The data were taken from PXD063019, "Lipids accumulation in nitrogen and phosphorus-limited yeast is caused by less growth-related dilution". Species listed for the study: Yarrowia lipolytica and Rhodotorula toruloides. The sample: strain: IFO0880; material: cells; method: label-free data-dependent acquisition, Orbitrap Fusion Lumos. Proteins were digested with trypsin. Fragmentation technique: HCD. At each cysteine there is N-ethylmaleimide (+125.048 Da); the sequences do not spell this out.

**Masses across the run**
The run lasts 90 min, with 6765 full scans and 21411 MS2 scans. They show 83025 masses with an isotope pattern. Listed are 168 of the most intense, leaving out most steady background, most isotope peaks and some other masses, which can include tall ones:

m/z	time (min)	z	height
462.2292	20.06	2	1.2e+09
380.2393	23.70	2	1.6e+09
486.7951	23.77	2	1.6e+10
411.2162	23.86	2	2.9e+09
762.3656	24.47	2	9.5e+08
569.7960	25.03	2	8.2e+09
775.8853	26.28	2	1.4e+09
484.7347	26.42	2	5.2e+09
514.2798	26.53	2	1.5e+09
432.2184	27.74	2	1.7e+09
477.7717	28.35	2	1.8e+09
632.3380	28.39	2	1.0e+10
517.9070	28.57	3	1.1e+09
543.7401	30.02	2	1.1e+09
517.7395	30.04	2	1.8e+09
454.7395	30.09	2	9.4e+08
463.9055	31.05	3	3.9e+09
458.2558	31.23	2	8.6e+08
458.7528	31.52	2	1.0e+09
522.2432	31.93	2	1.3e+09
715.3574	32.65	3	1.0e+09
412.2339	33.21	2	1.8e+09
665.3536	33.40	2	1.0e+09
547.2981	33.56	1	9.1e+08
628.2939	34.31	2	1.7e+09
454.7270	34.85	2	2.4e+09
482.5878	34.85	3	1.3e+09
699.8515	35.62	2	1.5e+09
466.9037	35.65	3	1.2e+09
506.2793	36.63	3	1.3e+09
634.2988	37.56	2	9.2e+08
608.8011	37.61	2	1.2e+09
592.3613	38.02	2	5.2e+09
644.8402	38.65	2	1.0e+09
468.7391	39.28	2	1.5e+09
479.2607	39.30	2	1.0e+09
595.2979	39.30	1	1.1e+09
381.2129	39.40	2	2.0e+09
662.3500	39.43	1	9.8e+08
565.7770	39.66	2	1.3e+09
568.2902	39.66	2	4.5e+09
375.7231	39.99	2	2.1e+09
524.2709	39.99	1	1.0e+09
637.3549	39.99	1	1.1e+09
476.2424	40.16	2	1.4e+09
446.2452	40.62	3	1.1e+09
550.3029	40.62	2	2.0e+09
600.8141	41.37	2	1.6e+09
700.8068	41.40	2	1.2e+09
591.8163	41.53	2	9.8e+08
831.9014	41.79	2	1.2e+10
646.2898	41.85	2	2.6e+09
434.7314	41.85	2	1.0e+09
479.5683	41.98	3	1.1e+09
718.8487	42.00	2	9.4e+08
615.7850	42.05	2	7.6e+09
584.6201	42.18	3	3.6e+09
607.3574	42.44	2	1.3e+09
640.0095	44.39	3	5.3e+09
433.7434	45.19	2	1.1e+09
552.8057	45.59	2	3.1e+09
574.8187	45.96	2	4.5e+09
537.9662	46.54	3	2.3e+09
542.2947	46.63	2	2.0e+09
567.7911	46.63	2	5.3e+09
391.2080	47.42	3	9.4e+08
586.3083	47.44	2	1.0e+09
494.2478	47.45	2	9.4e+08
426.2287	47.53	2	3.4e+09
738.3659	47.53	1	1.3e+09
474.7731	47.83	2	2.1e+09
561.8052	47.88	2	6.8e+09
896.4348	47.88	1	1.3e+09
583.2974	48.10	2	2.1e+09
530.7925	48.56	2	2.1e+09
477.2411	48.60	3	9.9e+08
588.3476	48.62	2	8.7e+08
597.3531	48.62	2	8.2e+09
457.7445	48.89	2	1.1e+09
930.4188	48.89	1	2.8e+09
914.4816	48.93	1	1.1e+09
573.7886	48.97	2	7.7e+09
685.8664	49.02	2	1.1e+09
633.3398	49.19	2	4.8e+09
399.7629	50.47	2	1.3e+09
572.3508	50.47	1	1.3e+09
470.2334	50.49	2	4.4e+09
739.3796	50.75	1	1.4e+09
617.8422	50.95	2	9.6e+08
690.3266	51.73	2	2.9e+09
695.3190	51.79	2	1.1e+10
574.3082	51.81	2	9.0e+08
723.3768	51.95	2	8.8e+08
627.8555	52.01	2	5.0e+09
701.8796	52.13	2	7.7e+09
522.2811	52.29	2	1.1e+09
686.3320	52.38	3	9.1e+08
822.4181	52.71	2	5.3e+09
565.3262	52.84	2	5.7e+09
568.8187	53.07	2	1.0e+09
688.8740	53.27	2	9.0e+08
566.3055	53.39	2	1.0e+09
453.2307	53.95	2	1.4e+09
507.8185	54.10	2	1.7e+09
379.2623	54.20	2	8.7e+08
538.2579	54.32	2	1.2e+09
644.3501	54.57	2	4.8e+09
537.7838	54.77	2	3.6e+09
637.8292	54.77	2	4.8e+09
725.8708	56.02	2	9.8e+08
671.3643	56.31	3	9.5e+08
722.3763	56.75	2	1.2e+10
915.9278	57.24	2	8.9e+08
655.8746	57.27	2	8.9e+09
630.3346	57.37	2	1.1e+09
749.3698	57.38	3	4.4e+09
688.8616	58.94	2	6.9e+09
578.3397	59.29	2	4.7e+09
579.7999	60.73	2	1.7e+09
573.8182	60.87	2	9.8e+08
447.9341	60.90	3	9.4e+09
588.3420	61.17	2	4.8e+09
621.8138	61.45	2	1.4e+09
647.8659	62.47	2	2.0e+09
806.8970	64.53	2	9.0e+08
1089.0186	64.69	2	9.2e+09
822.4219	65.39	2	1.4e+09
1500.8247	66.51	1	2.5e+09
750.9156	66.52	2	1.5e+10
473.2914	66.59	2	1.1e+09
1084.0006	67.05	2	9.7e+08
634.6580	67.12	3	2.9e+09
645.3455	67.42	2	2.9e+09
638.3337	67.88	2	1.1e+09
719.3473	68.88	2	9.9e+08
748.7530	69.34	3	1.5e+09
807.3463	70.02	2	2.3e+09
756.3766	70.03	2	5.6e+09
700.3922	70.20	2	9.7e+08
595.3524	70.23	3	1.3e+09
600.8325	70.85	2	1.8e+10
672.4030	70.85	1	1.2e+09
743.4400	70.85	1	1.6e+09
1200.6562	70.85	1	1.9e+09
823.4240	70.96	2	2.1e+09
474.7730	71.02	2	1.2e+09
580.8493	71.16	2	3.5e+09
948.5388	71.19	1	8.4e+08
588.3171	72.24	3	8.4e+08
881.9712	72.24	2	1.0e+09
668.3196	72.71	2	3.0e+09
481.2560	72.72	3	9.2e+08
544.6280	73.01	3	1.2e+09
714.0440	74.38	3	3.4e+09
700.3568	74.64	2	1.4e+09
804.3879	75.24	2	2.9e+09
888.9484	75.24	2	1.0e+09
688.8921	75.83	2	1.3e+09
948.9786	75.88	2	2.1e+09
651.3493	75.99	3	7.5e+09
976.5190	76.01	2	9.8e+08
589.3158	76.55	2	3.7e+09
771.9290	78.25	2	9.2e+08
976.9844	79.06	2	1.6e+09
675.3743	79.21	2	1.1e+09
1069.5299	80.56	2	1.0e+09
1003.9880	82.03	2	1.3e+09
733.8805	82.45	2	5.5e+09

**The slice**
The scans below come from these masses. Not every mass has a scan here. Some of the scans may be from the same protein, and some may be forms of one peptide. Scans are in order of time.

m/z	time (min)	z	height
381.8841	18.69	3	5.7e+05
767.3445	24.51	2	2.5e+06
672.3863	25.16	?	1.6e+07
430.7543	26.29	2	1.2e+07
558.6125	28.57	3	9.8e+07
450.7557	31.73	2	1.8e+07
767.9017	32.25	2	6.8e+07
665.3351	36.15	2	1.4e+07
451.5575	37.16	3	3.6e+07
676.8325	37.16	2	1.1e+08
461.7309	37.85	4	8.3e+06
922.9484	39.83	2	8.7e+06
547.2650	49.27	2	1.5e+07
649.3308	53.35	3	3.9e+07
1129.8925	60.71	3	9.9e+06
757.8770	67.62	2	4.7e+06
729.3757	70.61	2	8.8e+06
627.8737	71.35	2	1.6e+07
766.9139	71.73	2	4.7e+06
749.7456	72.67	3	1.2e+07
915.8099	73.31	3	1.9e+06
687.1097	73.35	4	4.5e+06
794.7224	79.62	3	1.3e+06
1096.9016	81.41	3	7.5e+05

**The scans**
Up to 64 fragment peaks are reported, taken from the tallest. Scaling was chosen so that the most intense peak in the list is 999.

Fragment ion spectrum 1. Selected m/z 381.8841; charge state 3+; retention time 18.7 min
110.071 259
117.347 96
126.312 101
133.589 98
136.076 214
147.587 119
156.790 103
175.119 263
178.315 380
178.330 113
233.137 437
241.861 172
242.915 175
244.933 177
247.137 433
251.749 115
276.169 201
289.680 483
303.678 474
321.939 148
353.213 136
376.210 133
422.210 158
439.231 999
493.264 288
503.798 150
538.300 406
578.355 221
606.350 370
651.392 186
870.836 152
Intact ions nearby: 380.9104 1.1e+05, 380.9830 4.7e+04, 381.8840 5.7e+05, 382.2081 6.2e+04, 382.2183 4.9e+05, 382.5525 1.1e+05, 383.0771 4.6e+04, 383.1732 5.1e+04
Sequence: HRAQLVYTR
Confidence: 0.99
From: 40S ribosomal protein S25 (FGENESH: predicted gene_6.471, A0A0K3CFF0)
Interpreted peaks: 439.231 = y3 | 303.678 = b5 2+ | 247.137 = b4 2+ | 538.300 = y4 | 606.350 = b5 | 493.264 = b4 | 175.119 = y1 | 110.071 = Imm-H | 578.355 = a5 | 136.076 = Imm-Y | 276.169 = y2 | 651.392 = y5 | 422.210 = y3-NH3 | 503.798 = y8 2+ | 353.213 = b6 2+ | 376.210 = p-NH3 3+ | 147.587 = b2 2+

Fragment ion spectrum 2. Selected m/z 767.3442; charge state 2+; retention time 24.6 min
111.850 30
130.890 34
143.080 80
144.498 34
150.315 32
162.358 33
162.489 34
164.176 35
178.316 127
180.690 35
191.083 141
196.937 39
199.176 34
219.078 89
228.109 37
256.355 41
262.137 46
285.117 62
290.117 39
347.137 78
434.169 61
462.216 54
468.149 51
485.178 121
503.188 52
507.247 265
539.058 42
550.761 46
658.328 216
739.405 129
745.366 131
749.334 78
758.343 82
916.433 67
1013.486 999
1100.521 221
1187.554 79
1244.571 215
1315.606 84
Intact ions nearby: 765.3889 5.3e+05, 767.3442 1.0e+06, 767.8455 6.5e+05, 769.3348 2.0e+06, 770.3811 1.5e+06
Sequence: SMAGSSPGNSPVEGEK
Confidence: 0.99
From: Uncharacterized protein (AAT19DRAFT_9027, A0A2T0AIY8)
Interpreted peaks: 1013.486 = y10 | 507.247 = y10 2+ | 1100.521 = y11 | 1244.571 = y13 | 191.083 = a2 | 745.366 = y7 | 219.078 = b2 | 1315.606 = y14 | 758.343 = p-H2O 2+ | 1187.554 = y12 | 347.137 = b4 | 916.433 = y9 | 434.169 = b5 | 462.216 = y4 | 503.188 = b6-H2O | 550.761 = y11 2+ | 290.117 = b3

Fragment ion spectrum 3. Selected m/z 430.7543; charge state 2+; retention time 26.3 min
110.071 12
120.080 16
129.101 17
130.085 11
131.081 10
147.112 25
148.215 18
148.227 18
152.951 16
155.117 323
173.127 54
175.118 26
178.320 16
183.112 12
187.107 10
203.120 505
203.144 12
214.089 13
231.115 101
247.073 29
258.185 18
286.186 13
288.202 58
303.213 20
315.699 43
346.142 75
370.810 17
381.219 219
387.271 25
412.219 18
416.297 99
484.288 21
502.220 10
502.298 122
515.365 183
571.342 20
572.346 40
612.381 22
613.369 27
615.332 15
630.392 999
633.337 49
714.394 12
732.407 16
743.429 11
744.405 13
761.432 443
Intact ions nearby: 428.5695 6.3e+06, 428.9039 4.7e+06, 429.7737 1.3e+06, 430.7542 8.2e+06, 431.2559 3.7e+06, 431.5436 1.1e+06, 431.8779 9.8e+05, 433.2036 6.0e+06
Sequence: VMDVIRK
Confidence: 0.99
From: alpha-1,2-Mannosidase (AAT19DRAFT_8932, A0A2T0AIP5)
Interpreted peaks: 630.392 = y5 | 203.120 = a2 | 761.432 = y6 | 381.219 = y6 2+ | 515.365 = y4 | 231.115 = b2 | 416.297 = y3 | 346.142 = b3 | 315.699 = y5 2+ | 247.073 = int MD | 613.369 = y5-NH3 | 147.112 = y1 | 612.381 = y5-H2O | 484.288 = int DVIR | 303.213 = y2 | 258.185 = y4 2+ | 129.101 = y1-H2O | 286.186 = y2-NH3 | 744.405 = y6-NH3 | 714.394 = b6 | 130.085 = y1-NH3

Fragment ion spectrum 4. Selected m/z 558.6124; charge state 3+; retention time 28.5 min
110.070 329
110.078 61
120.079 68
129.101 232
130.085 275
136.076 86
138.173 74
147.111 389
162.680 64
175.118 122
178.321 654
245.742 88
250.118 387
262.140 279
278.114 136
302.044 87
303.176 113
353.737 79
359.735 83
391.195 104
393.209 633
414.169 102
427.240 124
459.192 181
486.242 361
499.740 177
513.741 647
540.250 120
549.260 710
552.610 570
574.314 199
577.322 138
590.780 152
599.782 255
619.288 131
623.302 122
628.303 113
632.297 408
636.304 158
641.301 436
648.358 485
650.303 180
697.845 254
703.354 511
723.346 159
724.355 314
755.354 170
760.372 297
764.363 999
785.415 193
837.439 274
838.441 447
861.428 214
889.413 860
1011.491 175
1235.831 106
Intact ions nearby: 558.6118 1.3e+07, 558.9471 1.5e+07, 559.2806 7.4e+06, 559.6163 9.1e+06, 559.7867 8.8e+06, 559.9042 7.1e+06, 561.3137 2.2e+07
Sequence: RNVGFEGEHATTLDK
Confidence: 0.99
From: BY PROTMAP: gi|472588285|gb|EMS25757.1| Globin domain containing protein [Rhodosporidium toruloides NP11] gi|647396072|emb|CDR38094.1| RHTO0S03e03400g1_1 [Rhodosporidium toruloides] (FGENESH: predicted gene_8.174, A0A0K3CHN7)
Interpreted peaks: 764.363 = b14 2+ | 889.413 = b8 | 549.260 = b10 2+ | 513.741 = b9 2+ | 393.209 = y7 2+ | 552.610 = p-H2O 3+ | 703.354 = b6 | 648.358 = y6 | 641.301 = b12-H2O 2+ | 147.111 = y1 | 486.242 = y9 2+ | 110.070 = Imm-H | 760.372 = b7 | 262.140 = y2 | 130.085 = y1-NH3 | 599.782 = b11 2+ | 697.845 = b13-H2O 2+ | 129.101 = y1-H2O | 574.314 = b5 | 785.415 = y7 | 650.303 = b12 2+ | 755.354 = b14-H2O 2+ | 590.780 = b11-H2O 2+ | 577.322 = y5 | 427.240 = b4 | 540.250 = b10-H2O 2+ | 120.079 = Imm-F

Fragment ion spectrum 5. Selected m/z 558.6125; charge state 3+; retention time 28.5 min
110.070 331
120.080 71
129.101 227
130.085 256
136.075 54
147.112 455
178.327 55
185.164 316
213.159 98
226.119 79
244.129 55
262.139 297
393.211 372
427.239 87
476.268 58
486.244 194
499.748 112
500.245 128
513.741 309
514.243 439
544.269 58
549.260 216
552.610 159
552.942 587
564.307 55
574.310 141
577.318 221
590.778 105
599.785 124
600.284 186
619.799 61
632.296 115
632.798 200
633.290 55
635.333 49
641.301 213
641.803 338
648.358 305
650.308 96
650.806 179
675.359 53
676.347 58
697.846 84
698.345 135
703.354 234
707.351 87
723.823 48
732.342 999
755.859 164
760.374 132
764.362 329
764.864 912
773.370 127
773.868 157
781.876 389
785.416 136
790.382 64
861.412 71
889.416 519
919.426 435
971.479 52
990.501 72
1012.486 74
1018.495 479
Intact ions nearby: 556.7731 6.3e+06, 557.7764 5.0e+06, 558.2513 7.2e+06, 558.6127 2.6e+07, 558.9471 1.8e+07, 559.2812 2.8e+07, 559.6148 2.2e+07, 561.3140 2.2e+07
Same precursor as scan 4 and at about the same time. Recurring here: scan 4's b14 2+, y1, y2, y5, y6, y7, y7 2+ and y9 2+.
Sequence: RNVGFEGEHATTLDK
Confidence: 0.99
From: BY PROTMAP: gi|472588285|gb|EMS25757.1| Globin domain containing protein [Rhodosporidium toruloides NP11] gi|647396072|emb|CDR38094.1| RHTO0S03e03400g1_1 [Rhodosporidium toruloides] (FGENESH: predicted gene_8.174, A0A0K3CHN7)
Interpreted peaks: 552.942 = p-NH3 3+ | 889.416 = b8 | 147.112 = y1 | 393.211 = y7 2+ | 110.070 = Imm-H | 764.362 = b14 2+ | 513.741 = b9 2+ | 648.358 = y6 | 262.139 = y2 | 130.085 = y1-NH3 | 703.354 = b6 | 129.101 = y1-H2O | 577.318 = y5 | 549.260 = b10 2+ | 641.301 = b12-H2O 2+ | 486.244 = y9 2+ | 552.610 = p-H2O 3+ | 574.310 = b5 | 785.416 = y7 | 698.345 = b13-H2O 2+ iso1 | 760.374 = b7 | 599.785 = b11 2+ | 590.778 = b11-H2O 2+ | 650.308 = b12 2+ | 427.239 = b4 | 697.846 = b13-H2O 2+ | 120.080 = Imm-F | 476.268 = y4 | 244.129 = y2-H2O | 675.359 = a6 | 971.479 = y9

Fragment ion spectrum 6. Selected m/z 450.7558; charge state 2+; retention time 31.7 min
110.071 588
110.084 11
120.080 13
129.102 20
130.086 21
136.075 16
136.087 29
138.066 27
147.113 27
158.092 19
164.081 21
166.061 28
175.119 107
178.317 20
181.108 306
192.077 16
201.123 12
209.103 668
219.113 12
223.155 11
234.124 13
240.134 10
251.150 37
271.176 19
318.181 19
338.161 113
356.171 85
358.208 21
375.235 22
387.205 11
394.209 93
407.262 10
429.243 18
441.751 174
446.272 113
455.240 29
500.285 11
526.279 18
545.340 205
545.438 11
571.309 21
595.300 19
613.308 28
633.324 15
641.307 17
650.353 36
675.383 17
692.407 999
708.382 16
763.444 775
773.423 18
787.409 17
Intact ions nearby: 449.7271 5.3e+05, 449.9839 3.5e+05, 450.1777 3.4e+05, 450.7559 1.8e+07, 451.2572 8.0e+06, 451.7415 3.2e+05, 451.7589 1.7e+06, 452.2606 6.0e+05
Sequence: HAFVASIR
Confidence: 0.99
From: a variant or close relative of vesicle-fusing ATPase (Rt10032_c07g3090, A0A511KFC3)
Interpreted peaks: 692.407 = y6 | 763.444 = y7 | 209.103 = b2 | 110.071 = Imm-H | 181.108 = a2 | 545.340 = y5 | 441.751 = p-H2O 2+ | 446.272 = y4 | 338.161 = b3-H2O | 175.119 = y1 | 356.171 = b3 | 455.240 = b4 | 613.308 = b6 | 375.235 = y3 | 358.208 = y3-NH3 | 595.300 = b6-H2O | 271.176 = y2-NH3 | 318.181 = int AFV | 158.092 = y1-NH3 | 526.279 = b5 | 429.243 = y4-NH3 | 675.383 = y6-NH3 | 708.382 = b7-H2O | 120.080 = Imm-F | 219.113 = int AF | 201.123 = int SI
Probable co-eluting peptide: IHQDFLK/2 at m/z 450.75, with 147.113 = y1 | 251.150 = b2 | 407.262 = y3 | 641.307 = b5 | 650.353 = y5 | 787.409 = y6

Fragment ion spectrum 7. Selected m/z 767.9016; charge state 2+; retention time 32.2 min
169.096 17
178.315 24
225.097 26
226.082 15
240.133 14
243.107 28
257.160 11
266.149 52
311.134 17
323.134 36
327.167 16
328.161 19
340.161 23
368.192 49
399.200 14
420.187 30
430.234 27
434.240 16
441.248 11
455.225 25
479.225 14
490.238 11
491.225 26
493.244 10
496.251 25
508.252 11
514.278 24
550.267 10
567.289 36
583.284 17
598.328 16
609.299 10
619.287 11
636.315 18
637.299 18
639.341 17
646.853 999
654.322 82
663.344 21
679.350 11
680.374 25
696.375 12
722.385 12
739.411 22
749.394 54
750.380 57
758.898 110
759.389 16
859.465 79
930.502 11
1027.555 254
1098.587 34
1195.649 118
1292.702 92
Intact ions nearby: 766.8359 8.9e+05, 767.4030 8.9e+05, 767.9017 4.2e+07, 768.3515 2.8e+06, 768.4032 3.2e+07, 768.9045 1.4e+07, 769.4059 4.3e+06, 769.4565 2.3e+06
Sequence: QNPPAPAPVASTSAAR
Confidence: 0.90
From: mRNA-capping enzyme subunit beta (FGENESH: predicted gene_15.21, A0A0K3CMJ2)
Interpreted peaks: 646.853 = y14 2+ | 1027.555 = y11 | 1195.649 = y13 | 758.898 = p-H2O 2+ | 1292.702 = y14 | 859.465 = y9 | 266.149 = int PPA | 323.134 = b3-NH3 | 1098.587 = y12 | 420.187 = b4-NH3 | 243.107 = b2 | 430.234 = y9 2+ | 225.097 = b2-H2O | 491.225 = b5-NH3 | 514.278 = y11 2+ | 340.161 = b3 | 663.344 = y7 | 169.096 = int PA | 434.240 = int PPAPA | 598.328 = y13 2+ | 759.389 = p-NH3 2+ | 226.082 = b2-NH3 | 240.133 = int APA | 490.238 = b5-H2O | 930.502 = y10 | 508.252 = b5

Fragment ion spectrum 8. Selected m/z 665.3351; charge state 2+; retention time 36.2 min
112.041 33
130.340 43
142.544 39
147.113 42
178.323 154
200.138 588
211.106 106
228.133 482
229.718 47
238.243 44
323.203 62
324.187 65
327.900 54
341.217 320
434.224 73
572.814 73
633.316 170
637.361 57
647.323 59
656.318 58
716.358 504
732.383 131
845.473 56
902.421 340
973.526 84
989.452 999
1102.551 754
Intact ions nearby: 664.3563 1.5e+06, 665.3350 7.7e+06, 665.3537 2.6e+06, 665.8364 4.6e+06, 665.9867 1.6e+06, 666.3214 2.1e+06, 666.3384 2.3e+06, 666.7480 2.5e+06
Sequence: NLLSGEPANSAEK
Confidence: 0.99
From: Cleft lip and palate associated transmembrane protein (FGENESH: predicted gene_12.90, A0A0K3CK40)
Interpreted peaks: 989.452 = y10 | 200.138 = a2 | 716.358 = y7 | 228.133 = b2 | 902.421 = y9 | 341.217 = b3 | 211.106 = b2-NH3 | 434.224 = y4 | 323.203 = b3-H2O | 147.113 = y1
Probable co-eluting peptide: VQEQLVGSGGVEK/2 at m/z 665.35, with 633.316 = y7 | 732.383 = y8 | 845.473 = y9 | 973.526 = y10

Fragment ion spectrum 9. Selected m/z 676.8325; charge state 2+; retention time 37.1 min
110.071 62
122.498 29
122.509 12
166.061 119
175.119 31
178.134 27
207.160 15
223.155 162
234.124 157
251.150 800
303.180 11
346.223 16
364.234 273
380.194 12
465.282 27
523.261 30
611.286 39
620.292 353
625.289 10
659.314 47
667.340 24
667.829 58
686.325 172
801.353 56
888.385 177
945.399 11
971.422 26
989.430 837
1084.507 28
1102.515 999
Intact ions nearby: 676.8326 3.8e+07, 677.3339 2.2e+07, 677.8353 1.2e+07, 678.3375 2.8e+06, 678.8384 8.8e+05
Sequence: LHITSDYGYGAR
Confidence: 0.99
From: peptidylprolyl isomerase (AAT19DRAFT_13362, A0A061B4V9)
Interpreted peaks: 1102.515 = y10 | 989.430 = y9 | 251.150 = b2 | 620.292 = y11 2+ | 364.234 = b3 | 888.385 = y8 | 686.325 = y6 | 223.155 = a2 | 110.071 = Imm-H | 667.829 = p-H2O 2+ | 801.353 = y7 | 611.286 = y11-H2O 2+ | 175.119 = y1 | 523.261 = y5 | 1084.507 = y10-H2O | 465.282 = b4 | 971.422 = y9-H2O | 667.340 = b6 | 346.223 = b3-H2O | 303.180 = y3

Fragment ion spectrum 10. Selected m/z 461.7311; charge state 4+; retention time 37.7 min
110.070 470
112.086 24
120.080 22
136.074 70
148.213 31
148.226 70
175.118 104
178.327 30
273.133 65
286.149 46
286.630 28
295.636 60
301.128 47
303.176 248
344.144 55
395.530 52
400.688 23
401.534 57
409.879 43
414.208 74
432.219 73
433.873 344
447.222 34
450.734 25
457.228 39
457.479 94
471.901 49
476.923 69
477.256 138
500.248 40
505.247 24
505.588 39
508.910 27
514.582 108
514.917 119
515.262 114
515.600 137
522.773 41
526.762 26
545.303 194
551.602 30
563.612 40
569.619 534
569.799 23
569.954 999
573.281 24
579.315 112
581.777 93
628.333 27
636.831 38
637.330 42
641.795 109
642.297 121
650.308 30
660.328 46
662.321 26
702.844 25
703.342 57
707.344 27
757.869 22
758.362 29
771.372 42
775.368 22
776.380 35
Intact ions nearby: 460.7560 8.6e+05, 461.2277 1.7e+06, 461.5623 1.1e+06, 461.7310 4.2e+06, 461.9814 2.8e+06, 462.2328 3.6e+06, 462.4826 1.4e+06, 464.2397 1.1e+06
Sequence: HYDRDLIRDDLEQR
Confidence: 0.99
From: BY PROTMAP: gi|472588285|gb|EMS25757.1| Globin domain containing protein [Rhodosporidium toruloides NP11] gi|647396072|emb|CDR38094.1| RHTO0S03e03400g1_1 [Rhodosporidium toruloides] (FGENESH: predicted gene_8.174, A0A0K3CHN7)
Interpreted peaks: 569.954 = y13 3+ iso1 | 569.619 = y13 3+ | 110.070 = Imm-H | 433.873 = b10 3+ | 303.176 = y2 | 545.303 = y4 | 515.600 = y12 3+ iso1 | 642.297 = b10-NH3 2+ iso1 | 514.917 = b12 3+ iso1 | 515.262 = y12 3+ | 579.315 = y9 2+ | 641.795 = b10-NH3 2+ | 514.582 = b12 3+ | 175.118 = y1 | 457.479 = p-NH3 4+ | 414.208 = y3-H2O | 432.219 = y3 | 136.074 = Imm-Y | 476.923 = y11 3+ | 273.133 = a2 | 344.144 = b5 2+ | 395.530 = b9 3+ | 301.128 = b2 | 660.328 = y5 | 286.149 = y2-NH3 | 637.330 = y10 2+ iso1 | 771.372 = b12 2+ | 522.773 = y8 2+ | 500.248 = int DRDL | 457.228 = b7 2+ | 636.831 = y10 2+ | 650.308 = b10 2+ | 286.630 = b4 2+ | 526.762 = b8-NH3 2+ | 112.086 = Imm-R-NH3 | 400.688 = b6 2+

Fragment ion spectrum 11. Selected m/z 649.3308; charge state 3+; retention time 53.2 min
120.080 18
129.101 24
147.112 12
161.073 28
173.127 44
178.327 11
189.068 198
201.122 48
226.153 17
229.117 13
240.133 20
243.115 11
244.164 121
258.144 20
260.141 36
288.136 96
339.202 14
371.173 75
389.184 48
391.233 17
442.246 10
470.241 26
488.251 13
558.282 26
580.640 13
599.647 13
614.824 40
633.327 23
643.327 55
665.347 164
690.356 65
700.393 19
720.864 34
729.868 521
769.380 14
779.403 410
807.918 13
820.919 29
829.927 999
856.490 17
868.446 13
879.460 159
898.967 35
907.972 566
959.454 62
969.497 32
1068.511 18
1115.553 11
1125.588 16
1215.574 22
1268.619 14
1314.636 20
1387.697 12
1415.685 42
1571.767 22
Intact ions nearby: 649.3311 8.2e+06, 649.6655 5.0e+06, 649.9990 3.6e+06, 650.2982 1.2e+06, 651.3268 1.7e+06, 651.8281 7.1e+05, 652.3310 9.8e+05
Sequence: MGVTVETIRPGDGQNFPK
Confidence: 0.99
From: peptidylprolyl isomerase (AAT19DRAFT_13362, A0A061B4V9)
Interpreted peaks: 829.927 = y15 2+ | 907.972 = y17 2+ | 729.868 = y13 2+ | 779.403 = y14 2+ | 189.068 = b2 | 665.347 = y12 2+ | 879.460 = y16 2+ | 244.164 = y2 | 288.136 = b3 | 371.173 = b4-H2O | 690.356 = y6 | 959.454 = y9 | 643.327 = p-H2O 3+ | 389.184 = b4 | 201.122 = int VT | 173.127 = int VT-CO | 614.824 = y11 2+ | 260.141 = a3 | 898.967 = y17-H2O 2+ | 720.864 = y13-H2O 2+ | 820.919 = y15-H2O 2+ | 161.073 = a2 | 558.282 = y10 2+ | 470.241 = b5-H2O | 129.101 = y1-H2O | 633.327 = y5 | 258.144 = int GVT | 240.133 = int GVT-H2O | 120.080 = Imm-F | 391.233 = y3 | 226.153 = y2-H2O | 769.380 = b15-H2O 2+ | 488.251 = b5 | 229.117 = int VE | 147.112 = y1 | 1115.553 = y10

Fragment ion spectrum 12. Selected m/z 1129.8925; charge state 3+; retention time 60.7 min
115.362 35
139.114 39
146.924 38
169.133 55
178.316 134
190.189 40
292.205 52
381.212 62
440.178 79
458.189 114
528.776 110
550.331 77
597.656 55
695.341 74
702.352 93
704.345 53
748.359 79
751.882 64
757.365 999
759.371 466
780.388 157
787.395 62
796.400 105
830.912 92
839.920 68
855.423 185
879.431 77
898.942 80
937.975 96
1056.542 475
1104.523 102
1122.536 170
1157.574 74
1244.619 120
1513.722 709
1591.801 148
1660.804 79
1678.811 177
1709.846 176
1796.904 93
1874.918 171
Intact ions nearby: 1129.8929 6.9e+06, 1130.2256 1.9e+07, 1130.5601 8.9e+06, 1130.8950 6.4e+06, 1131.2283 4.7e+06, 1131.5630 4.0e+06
Sequence: LTHVVDDPASSPTSLASPVPGDSTPSIGPSATGGGR
Confidence: 0.90
From: Autophagy-related protein 13 (FGENESH: predicted gene_6.489, A0A0K3CKG5)
Interpreted peaks: 757.365 = y17 2+ | 1513.722 = y17 | 1056.542 = y12 | 759.371 = y9 | 855.423 = y19 2+ | 1678.811 = b17 | 1709.846 = y19 | 1122.536 = b11 | 780.388 = b7 | 1591.801 = b16 | 1244.619 = y14 | 458.189 = int PGDST | 528.776 = y12 2+ | 796.400 = b16 2+ | 1104.523 = b11-H2O | 937.975 = b19 2+ | 702.352 = y8 | 830.912 = b17-H2O 2+ | 898.942 = y20 2+ | 748.359 = y17-H2O 2+ | 1660.804 = b17-H2O | 879.431 = b18-H2O 2+ | 550.331 = b5 | 695.341 = b14-H2O 2+ | 839.920 = b17 2+ | 751.882 = b15-H2O 2+ | 381.212 = int SPVP | 787.395 = b16-H2O 2+ | 704.345 = b14 2+

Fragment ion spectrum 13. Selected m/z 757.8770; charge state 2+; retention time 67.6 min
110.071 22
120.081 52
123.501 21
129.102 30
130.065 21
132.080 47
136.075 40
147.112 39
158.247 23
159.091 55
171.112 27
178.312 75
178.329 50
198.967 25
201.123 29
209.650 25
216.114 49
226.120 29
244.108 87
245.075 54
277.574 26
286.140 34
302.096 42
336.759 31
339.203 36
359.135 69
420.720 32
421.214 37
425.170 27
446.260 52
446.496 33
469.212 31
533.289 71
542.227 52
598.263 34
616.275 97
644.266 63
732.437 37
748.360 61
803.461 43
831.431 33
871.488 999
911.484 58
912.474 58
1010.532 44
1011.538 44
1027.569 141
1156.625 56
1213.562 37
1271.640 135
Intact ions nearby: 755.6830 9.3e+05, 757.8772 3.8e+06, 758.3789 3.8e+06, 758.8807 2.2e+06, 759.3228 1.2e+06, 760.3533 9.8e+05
Sequence: GWDEGVPQLSLGQ[Deamidated]K
Confidence: 0.95
From: peptidylprolyl isomerase (AAT19DRAFT_13362, A0A061B4V9)
Interpreted peaks: 871.488 = y8 | 1027.569 = y10 | 1271.640 = y12 | 616.275 = a6 | 244.108 = b2 | 533.289 = y5 | 359.135 = b3 | 644.266 = b6 | 1156.625 = y11 | 159.091 = Imm-W | 245.075 = int DE | 446.260 = y4 | 216.114 = a2 | 302.096 = int DEG | 147.112 = y1 | 339.203 = int PQL | 286.140 = int EGV | 129.102 = y1-H2O | 201.123 = int LS | 226.120 = int PQ | 171.112 = int LG

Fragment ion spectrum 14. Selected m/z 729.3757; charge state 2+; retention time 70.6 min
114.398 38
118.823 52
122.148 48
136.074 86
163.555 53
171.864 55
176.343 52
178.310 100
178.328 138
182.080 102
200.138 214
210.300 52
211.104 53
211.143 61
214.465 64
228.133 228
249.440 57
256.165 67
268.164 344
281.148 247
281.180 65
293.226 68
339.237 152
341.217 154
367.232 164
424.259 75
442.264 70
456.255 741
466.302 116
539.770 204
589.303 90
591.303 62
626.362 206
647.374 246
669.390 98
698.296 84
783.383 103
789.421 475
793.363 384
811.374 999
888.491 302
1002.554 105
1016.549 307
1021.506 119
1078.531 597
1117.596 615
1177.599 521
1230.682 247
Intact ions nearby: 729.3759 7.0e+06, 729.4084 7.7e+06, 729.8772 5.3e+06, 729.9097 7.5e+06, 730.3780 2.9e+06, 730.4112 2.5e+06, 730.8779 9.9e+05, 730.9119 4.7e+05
Sequence: no confident match

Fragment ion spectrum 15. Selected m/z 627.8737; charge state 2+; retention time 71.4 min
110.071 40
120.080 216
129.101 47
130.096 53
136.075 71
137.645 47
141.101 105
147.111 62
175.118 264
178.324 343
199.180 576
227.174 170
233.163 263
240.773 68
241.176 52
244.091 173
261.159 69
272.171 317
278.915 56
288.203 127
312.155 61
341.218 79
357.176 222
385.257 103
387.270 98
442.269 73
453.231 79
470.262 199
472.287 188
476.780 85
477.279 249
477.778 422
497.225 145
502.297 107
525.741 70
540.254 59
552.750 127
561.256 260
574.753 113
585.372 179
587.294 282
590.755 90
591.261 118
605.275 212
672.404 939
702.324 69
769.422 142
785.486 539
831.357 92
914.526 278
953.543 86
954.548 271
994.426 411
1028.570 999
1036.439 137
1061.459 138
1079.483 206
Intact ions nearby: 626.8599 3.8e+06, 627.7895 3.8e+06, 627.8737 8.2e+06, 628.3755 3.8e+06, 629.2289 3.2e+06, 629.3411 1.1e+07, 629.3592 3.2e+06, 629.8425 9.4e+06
Sequence: LINEISLSIPR
Confidence: 0.99
From: Conserved oligomeric Golgi complex subunit 7 (FGENESH: predicted gene_13.88, A0A0K3CNY2)
Interpreted peaks: 1028.570 = y9 | 672.404 = y6 | 199.180 = a2 | 785.486 = y7 | 272.171 = y2 | 914.526 = y8 | 175.118 = y1 | 357.176 = int INE | 470.262 = b4 | 472.287 = y4 | 585.372 = y5 | 244.091 = int NE | 227.174 = b2 | 385.257 = y3 | 341.218 = b3 | 453.231 = b4-NH3

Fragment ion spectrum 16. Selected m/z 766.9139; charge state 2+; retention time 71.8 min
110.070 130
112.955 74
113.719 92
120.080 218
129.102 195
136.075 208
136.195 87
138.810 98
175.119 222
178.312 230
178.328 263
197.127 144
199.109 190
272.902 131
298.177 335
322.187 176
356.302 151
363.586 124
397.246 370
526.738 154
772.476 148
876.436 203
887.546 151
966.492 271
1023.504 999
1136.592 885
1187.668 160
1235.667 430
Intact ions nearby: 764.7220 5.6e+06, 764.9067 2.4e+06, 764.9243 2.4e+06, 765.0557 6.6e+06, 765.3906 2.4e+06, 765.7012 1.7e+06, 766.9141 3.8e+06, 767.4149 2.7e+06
Sequence: TPVVLGNAFNPTFR
Confidence: 0.99
From: Phosphoinositide phospholipase C (FGENESH: predicted gene_3.99, A0A0K3CAY2)
Interpreted peaks: 1023.504 = y9 | 1136.592 = y10 | 1235.667 = y11 | 397.246 = b4 | 298.177 = b3 | 966.492 = y8 | 175.119 = y1 | 120.080 = Imm-F | 199.109 = b2 | 322.187 = y2 | 197.127 = int PV

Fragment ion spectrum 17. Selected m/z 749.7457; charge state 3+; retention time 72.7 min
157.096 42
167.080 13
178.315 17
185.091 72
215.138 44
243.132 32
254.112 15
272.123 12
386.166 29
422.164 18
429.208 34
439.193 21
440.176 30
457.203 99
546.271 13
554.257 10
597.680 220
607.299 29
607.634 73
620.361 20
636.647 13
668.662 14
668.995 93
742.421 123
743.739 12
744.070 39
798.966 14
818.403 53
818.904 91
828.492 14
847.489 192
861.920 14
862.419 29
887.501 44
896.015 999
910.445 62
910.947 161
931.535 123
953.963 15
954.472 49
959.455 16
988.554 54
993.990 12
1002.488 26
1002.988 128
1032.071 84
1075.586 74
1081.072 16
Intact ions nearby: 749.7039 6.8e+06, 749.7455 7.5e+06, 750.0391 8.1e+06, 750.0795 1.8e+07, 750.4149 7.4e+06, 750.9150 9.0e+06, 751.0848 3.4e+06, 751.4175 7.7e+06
Sequence: PSSNAPPLPFPSARPLSTVVGR
Confidence: 0.90
From: Uncharacterized protein (AAT19DRAFT_9027, A0A2T0AIY8)
Interpreted peaks: 896.015 = y17 2+ | 847.489 = y16 2+ | 742.421 = y14 2+ | 931.535 = y18 2+ | 457.203 = b5 | 1032.071 = y20 2+ | 1075.586 = y21 2+ | 185.091 = b2 | 988.554 = y19 2+ | 887.501 = y17-NH3 2+ | 157.096 = a2 | 744.070 = p-NH3 3+ | 429.208 = a5 | 440.176 = b5-NH3 | 386.166 = b4 | 439.193 = b5-H2O | 620.361 = y12 2+ | 254.112 = b3-H2O | 798.966 = y15 2+ | 828.492 = y8 | 167.080 = b2-H2O | 743.739 = p-H2O 3+ | 272.123 = b3 | 554.257 = b6

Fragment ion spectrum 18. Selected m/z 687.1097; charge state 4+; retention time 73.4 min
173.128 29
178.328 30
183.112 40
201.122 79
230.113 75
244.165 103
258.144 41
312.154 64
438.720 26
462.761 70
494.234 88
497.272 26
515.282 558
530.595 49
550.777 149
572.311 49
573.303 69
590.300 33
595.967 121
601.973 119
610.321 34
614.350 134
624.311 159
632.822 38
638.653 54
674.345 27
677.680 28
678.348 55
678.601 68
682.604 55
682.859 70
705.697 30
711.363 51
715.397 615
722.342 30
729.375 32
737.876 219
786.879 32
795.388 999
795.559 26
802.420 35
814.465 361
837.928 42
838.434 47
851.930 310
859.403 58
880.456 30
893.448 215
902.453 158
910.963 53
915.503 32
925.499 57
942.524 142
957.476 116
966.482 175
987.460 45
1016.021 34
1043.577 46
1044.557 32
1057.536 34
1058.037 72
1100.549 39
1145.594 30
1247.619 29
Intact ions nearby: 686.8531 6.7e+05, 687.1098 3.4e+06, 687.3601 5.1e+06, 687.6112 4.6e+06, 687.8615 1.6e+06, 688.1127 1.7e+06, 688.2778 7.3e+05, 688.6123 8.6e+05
Sequence: DRISYSHQLFQVDLTQVTVPSSPK
Confidence: 0.99
From: mRNA-capping enzyme subunit beta (FGENESH: predicted gene_15.21, A0A0K3CMJ2)
Interpreted peaks: 795.388 = b13 2+ | 715.397 = y7 | 515.282 = y5 | 814.465 = y8 | 851.930 = b14 2+ | 737.876 = b12 2+ | 893.448 = b15-H2O 2+ | 966.482 = b16 2+ | 624.311 = b10 2+ | 902.453 = b15 2+ | 550.777 = b9 2+ | 942.524 = y9 | 614.350 = y6 | 601.973 = b15 3+ | 957.476 = b16-H2O 2+ | 244.165 = y2 | 494.234 = b8 2+ | 201.122 = int IS | 230.113 = int TQ | 1058.037 = b18-H2O 2+ iso1 | 682.859 = p-NH3 4+ | 462.761 = y9-H2O 2+ | 859.403 = b7 | 925.499 = y9-NH3 | 682.604 = p-H2O 4+ | 711.363 = b18 3+ | 530.595 = b13 3+ | 1043.577 = y10 | 987.460 = b8 | 258.144 = y5 2+ | 183.112 = int IS-H2O | 1100.549 = b9 | 1057.536 = b18-H2O 2+ | 1016.021 = b17 2+ | 786.879 = b13-NH3 2+ | 722.342 = b6 | 173.128 = int IS-CO | 1247.619 = b10 | 677.680 = b17 3+ | 497.272 = y5-H2O

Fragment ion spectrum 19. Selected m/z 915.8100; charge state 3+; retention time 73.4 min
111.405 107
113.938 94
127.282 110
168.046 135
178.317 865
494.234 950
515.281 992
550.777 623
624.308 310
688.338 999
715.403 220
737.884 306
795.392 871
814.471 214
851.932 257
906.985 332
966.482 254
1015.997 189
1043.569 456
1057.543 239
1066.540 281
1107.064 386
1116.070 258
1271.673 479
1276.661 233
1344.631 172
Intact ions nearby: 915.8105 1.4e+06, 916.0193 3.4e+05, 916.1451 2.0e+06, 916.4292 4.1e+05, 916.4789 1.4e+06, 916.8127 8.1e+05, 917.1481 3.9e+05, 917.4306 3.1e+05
The same neutral mass as scan 18, in a different charge state and at about the same time. The peaks in common include scan 18's b12 2+, b13 2+, b14 2+, b16 2+, y5, y7, y8 and y10.
Sequence: DRISYSHQLFQVDLTQVTVPSSPK
Confidence: 0.90
From: mRNA-capping enzyme subunit beta (FGENESH: predicted gene_15.21, A0A0K3CMJ2)
Interpreted peaks: 688.338 = b11 2+ | 515.281 = y5 | 494.234 = b8 2+ | 795.392 = b13 2+ | 550.777 = b9 2+ | 1271.673 = y12 | 1043.569 = y10 | 1107.064 = b19-H2O 2+ | 624.308 = b10 2+ | 737.884 = b12 2+ | 1066.540 = b18 2+ | 1116.070 = b19 2+ | 851.932 = b14 2+ | 966.482 = b16 2+ | 1057.543 = b18-H2O 2+ | 715.403 = y7 | 814.471 = y8

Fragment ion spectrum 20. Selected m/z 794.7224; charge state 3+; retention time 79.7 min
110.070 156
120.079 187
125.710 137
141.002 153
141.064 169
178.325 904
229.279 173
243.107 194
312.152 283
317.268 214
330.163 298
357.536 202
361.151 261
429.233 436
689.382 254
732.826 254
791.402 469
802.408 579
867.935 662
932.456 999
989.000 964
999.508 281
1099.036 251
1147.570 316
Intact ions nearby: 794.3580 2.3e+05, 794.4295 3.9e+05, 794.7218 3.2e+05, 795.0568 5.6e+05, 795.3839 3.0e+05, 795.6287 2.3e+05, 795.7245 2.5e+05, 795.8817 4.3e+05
Sequence: ANGYIEMYLTNIAHPYQEVR
Confidence: 0.90
From: a variant or close relative of vesicle-fusing ATPase (Rt10032_c07g3090, A0A511KFC3)
Interpreted peaks: 932.456 = y15 2+ | 989.000 = y16 2+ | 867.935 = y14 2+ | 802.408 = y13 2+ | 791.402 = y6 | 1147.570 = y19-NH3 2+ | 999.508 = y8 | 1099.036 = y18 2+ | 243.107 = b3 | 110.070 = Imm-H

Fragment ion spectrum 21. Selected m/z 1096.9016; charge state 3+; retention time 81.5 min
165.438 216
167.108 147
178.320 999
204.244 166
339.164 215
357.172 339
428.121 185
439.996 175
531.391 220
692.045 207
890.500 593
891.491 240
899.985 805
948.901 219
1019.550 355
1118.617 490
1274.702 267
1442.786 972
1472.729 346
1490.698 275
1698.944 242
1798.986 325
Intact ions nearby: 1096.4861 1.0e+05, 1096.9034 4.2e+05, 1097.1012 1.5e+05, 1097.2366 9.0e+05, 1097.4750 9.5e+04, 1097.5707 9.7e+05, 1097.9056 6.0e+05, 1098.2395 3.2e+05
Sequence: YSYPHSVAAVAGTSVPTGTPAGVVEPAFISLSR
Confidence: 0.60
From: Autophagy-related protein 13 (FGENESH: predicted gene_6.489, A0A0K3CKG5), if the peptide is right
Interpreted peaks: 1442.786 = y14 | 899.985 = y18 2+ | 890.500 = y8 | 1118.617 = y10 | 1019.550 = y9 | 1472.729 = b15-H2O | 357.172 = int PTGT | 1798.986 = y18 | 1490.698 = b15 | 1274.702 = y12 | 891.491 = y18-NH3 2+

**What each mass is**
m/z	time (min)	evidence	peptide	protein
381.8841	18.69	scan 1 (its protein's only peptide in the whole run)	HRAQLVYTR	40S ribosomal protein S25 (A0A0K3CFF0) (rests on one peptide)
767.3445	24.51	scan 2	SMAGSSPGNSPVEGEK	Uncharacterized protein (A0A2T0AIY8)
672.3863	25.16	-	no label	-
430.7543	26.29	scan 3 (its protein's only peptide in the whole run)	VMDVIRK	alpha-1,2-Mannosidase (A0A2T0AIP5) (rests on one peptide)
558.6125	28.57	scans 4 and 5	RNVGFEGEHATTLDK	BY PROTMAP: gi|472588285|gb|EMS25757.1| Globin domain containing protein [Rhodosporidium toruloides NP11] gi|647396072|emb|CDR38094.1| RHTO0S03e03400g1_1 [Rhodosporidium toruloides] (A0A0K3CHN7)
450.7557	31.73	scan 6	HAFVASIR	a variant or close relative of vesicle-fusing ATPase (A0A511KFC3)
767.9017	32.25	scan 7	QNPPAPAPVASTSAAR	mRNA-capping enzyme subunit beta (A0A0K3CMJ2)
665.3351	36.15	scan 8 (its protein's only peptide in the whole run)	NLLSGEPANSAEK	Cleft lip and palate associated transmembrane protein (A0A0K3CK40) (rests on one peptide)
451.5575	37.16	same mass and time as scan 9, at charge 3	LHITSDYGYGAR	peptidylprolyl isomerase (A0A061B4V9)
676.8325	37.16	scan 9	LHITSDYGYGAR	peptidylprolyl isomerase (A0A061B4V9)
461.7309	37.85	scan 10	HYDRDLIRDDLEQR	BY PROTMAP: gi|472588285|gb|EMS25757.1| Globin domain containing protein [Rhodosporidium toruloides NP11] gi|647396072|emb|CDR38094.1| RHTO0S03e03400g1_1 [Rhodosporidium toruloides] (A0A0K3CHN7)
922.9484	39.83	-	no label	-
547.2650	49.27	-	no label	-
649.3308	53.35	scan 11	MGVTVETIRPGDGQNFPK	peptidylprolyl isomerase (A0A061B4V9)
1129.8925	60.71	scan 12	LTHVVDDPASSPTSLASPVPGDSTPSIGPSATGGGR	Autophagy-related protein 13 (A0A0K3CKG5)
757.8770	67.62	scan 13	GWDEGVPQLSLGQ[Deamidated]K	peptidylprolyl isomerase (A0A061B4V9)
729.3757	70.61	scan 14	no label	-
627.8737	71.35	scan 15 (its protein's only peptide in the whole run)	LINEISLSIPR	Conserved oligomeric Golgi complex subunit 7 (A0A0K3CNY2) (rests on one peptide)
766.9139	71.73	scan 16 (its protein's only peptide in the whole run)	TPVVLGNAFNPTFR	Phosphoinositide phospholipase C (A0A0K3CAY2) (rests on one peptide)
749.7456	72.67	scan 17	PSSNAPPLPFPSARPLSTVVGR	Uncharacterized protein (A0A2T0AIY8)
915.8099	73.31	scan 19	DRISYSHQLFQVDLTQVTVPSSPK	mRNA-capping enzyme subunit beta (A0A0K3CMJ2)
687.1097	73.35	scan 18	DRISYSHQLFQVDLTQVTVPSSPK	mRNA-capping enzyme subunit beta (A0A0K3CMJ2)
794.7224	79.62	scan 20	ANGYIEMYLTNIAHPYQEVR	a variant or close relative of vesicle-fusing ATPase (A0A511KFC3)
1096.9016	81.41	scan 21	YSYPHSVAAVAGTSVPTGTPAGVVEPAFISLSR (uncertain)	Autophagy-related protein 13 (A0A0K3CKG5), if the peptide is right

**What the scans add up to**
- Scans 2 and 17: 2 peptides of Uncharacterized protein (AAT19DRAFT_9027, A0A2T0AIY8). These scans cover residues 452-467 and 1011-1032 of its 1085 residues.
- Scans 4, 5 and 10: 2 peptides of BY PROTMAP: gi|472588285|gb|EMS25757.1| Globin domain containing protein [Rhodosporidium toruloides NP11] gi|647396072|emb|CDR38094.1| RHTO0S03e03400g1_1 [Rhodosporidium toruloides] (FGENESH: predicted gene_8.174, A0A0K3CHN7). These scans cover residues 11-24 and 77-91 of its 227 residues.
- Scans 6 and 20: 2 peptides of vesicle-fusing ATPase (Rt10032_c07g3090, A0A511KFC3) or of its close relatives.
- Scans 7, 18 and 19: 2 peptides of mRNA-capping enzyme subunit beta (FGENESH: predicted gene_15.21, A0A0K3CMJ2). These scans cover residues 188-203 and 407-430 of its 481 residues.
- Scans 9, 11 and 13: 3 peptides of peptidylprolyl isomerase (AAT19DRAFT_13362, A0A061B4V9). These scans cover residues 1-18, 60-73 and 76-87 of its 109 residues.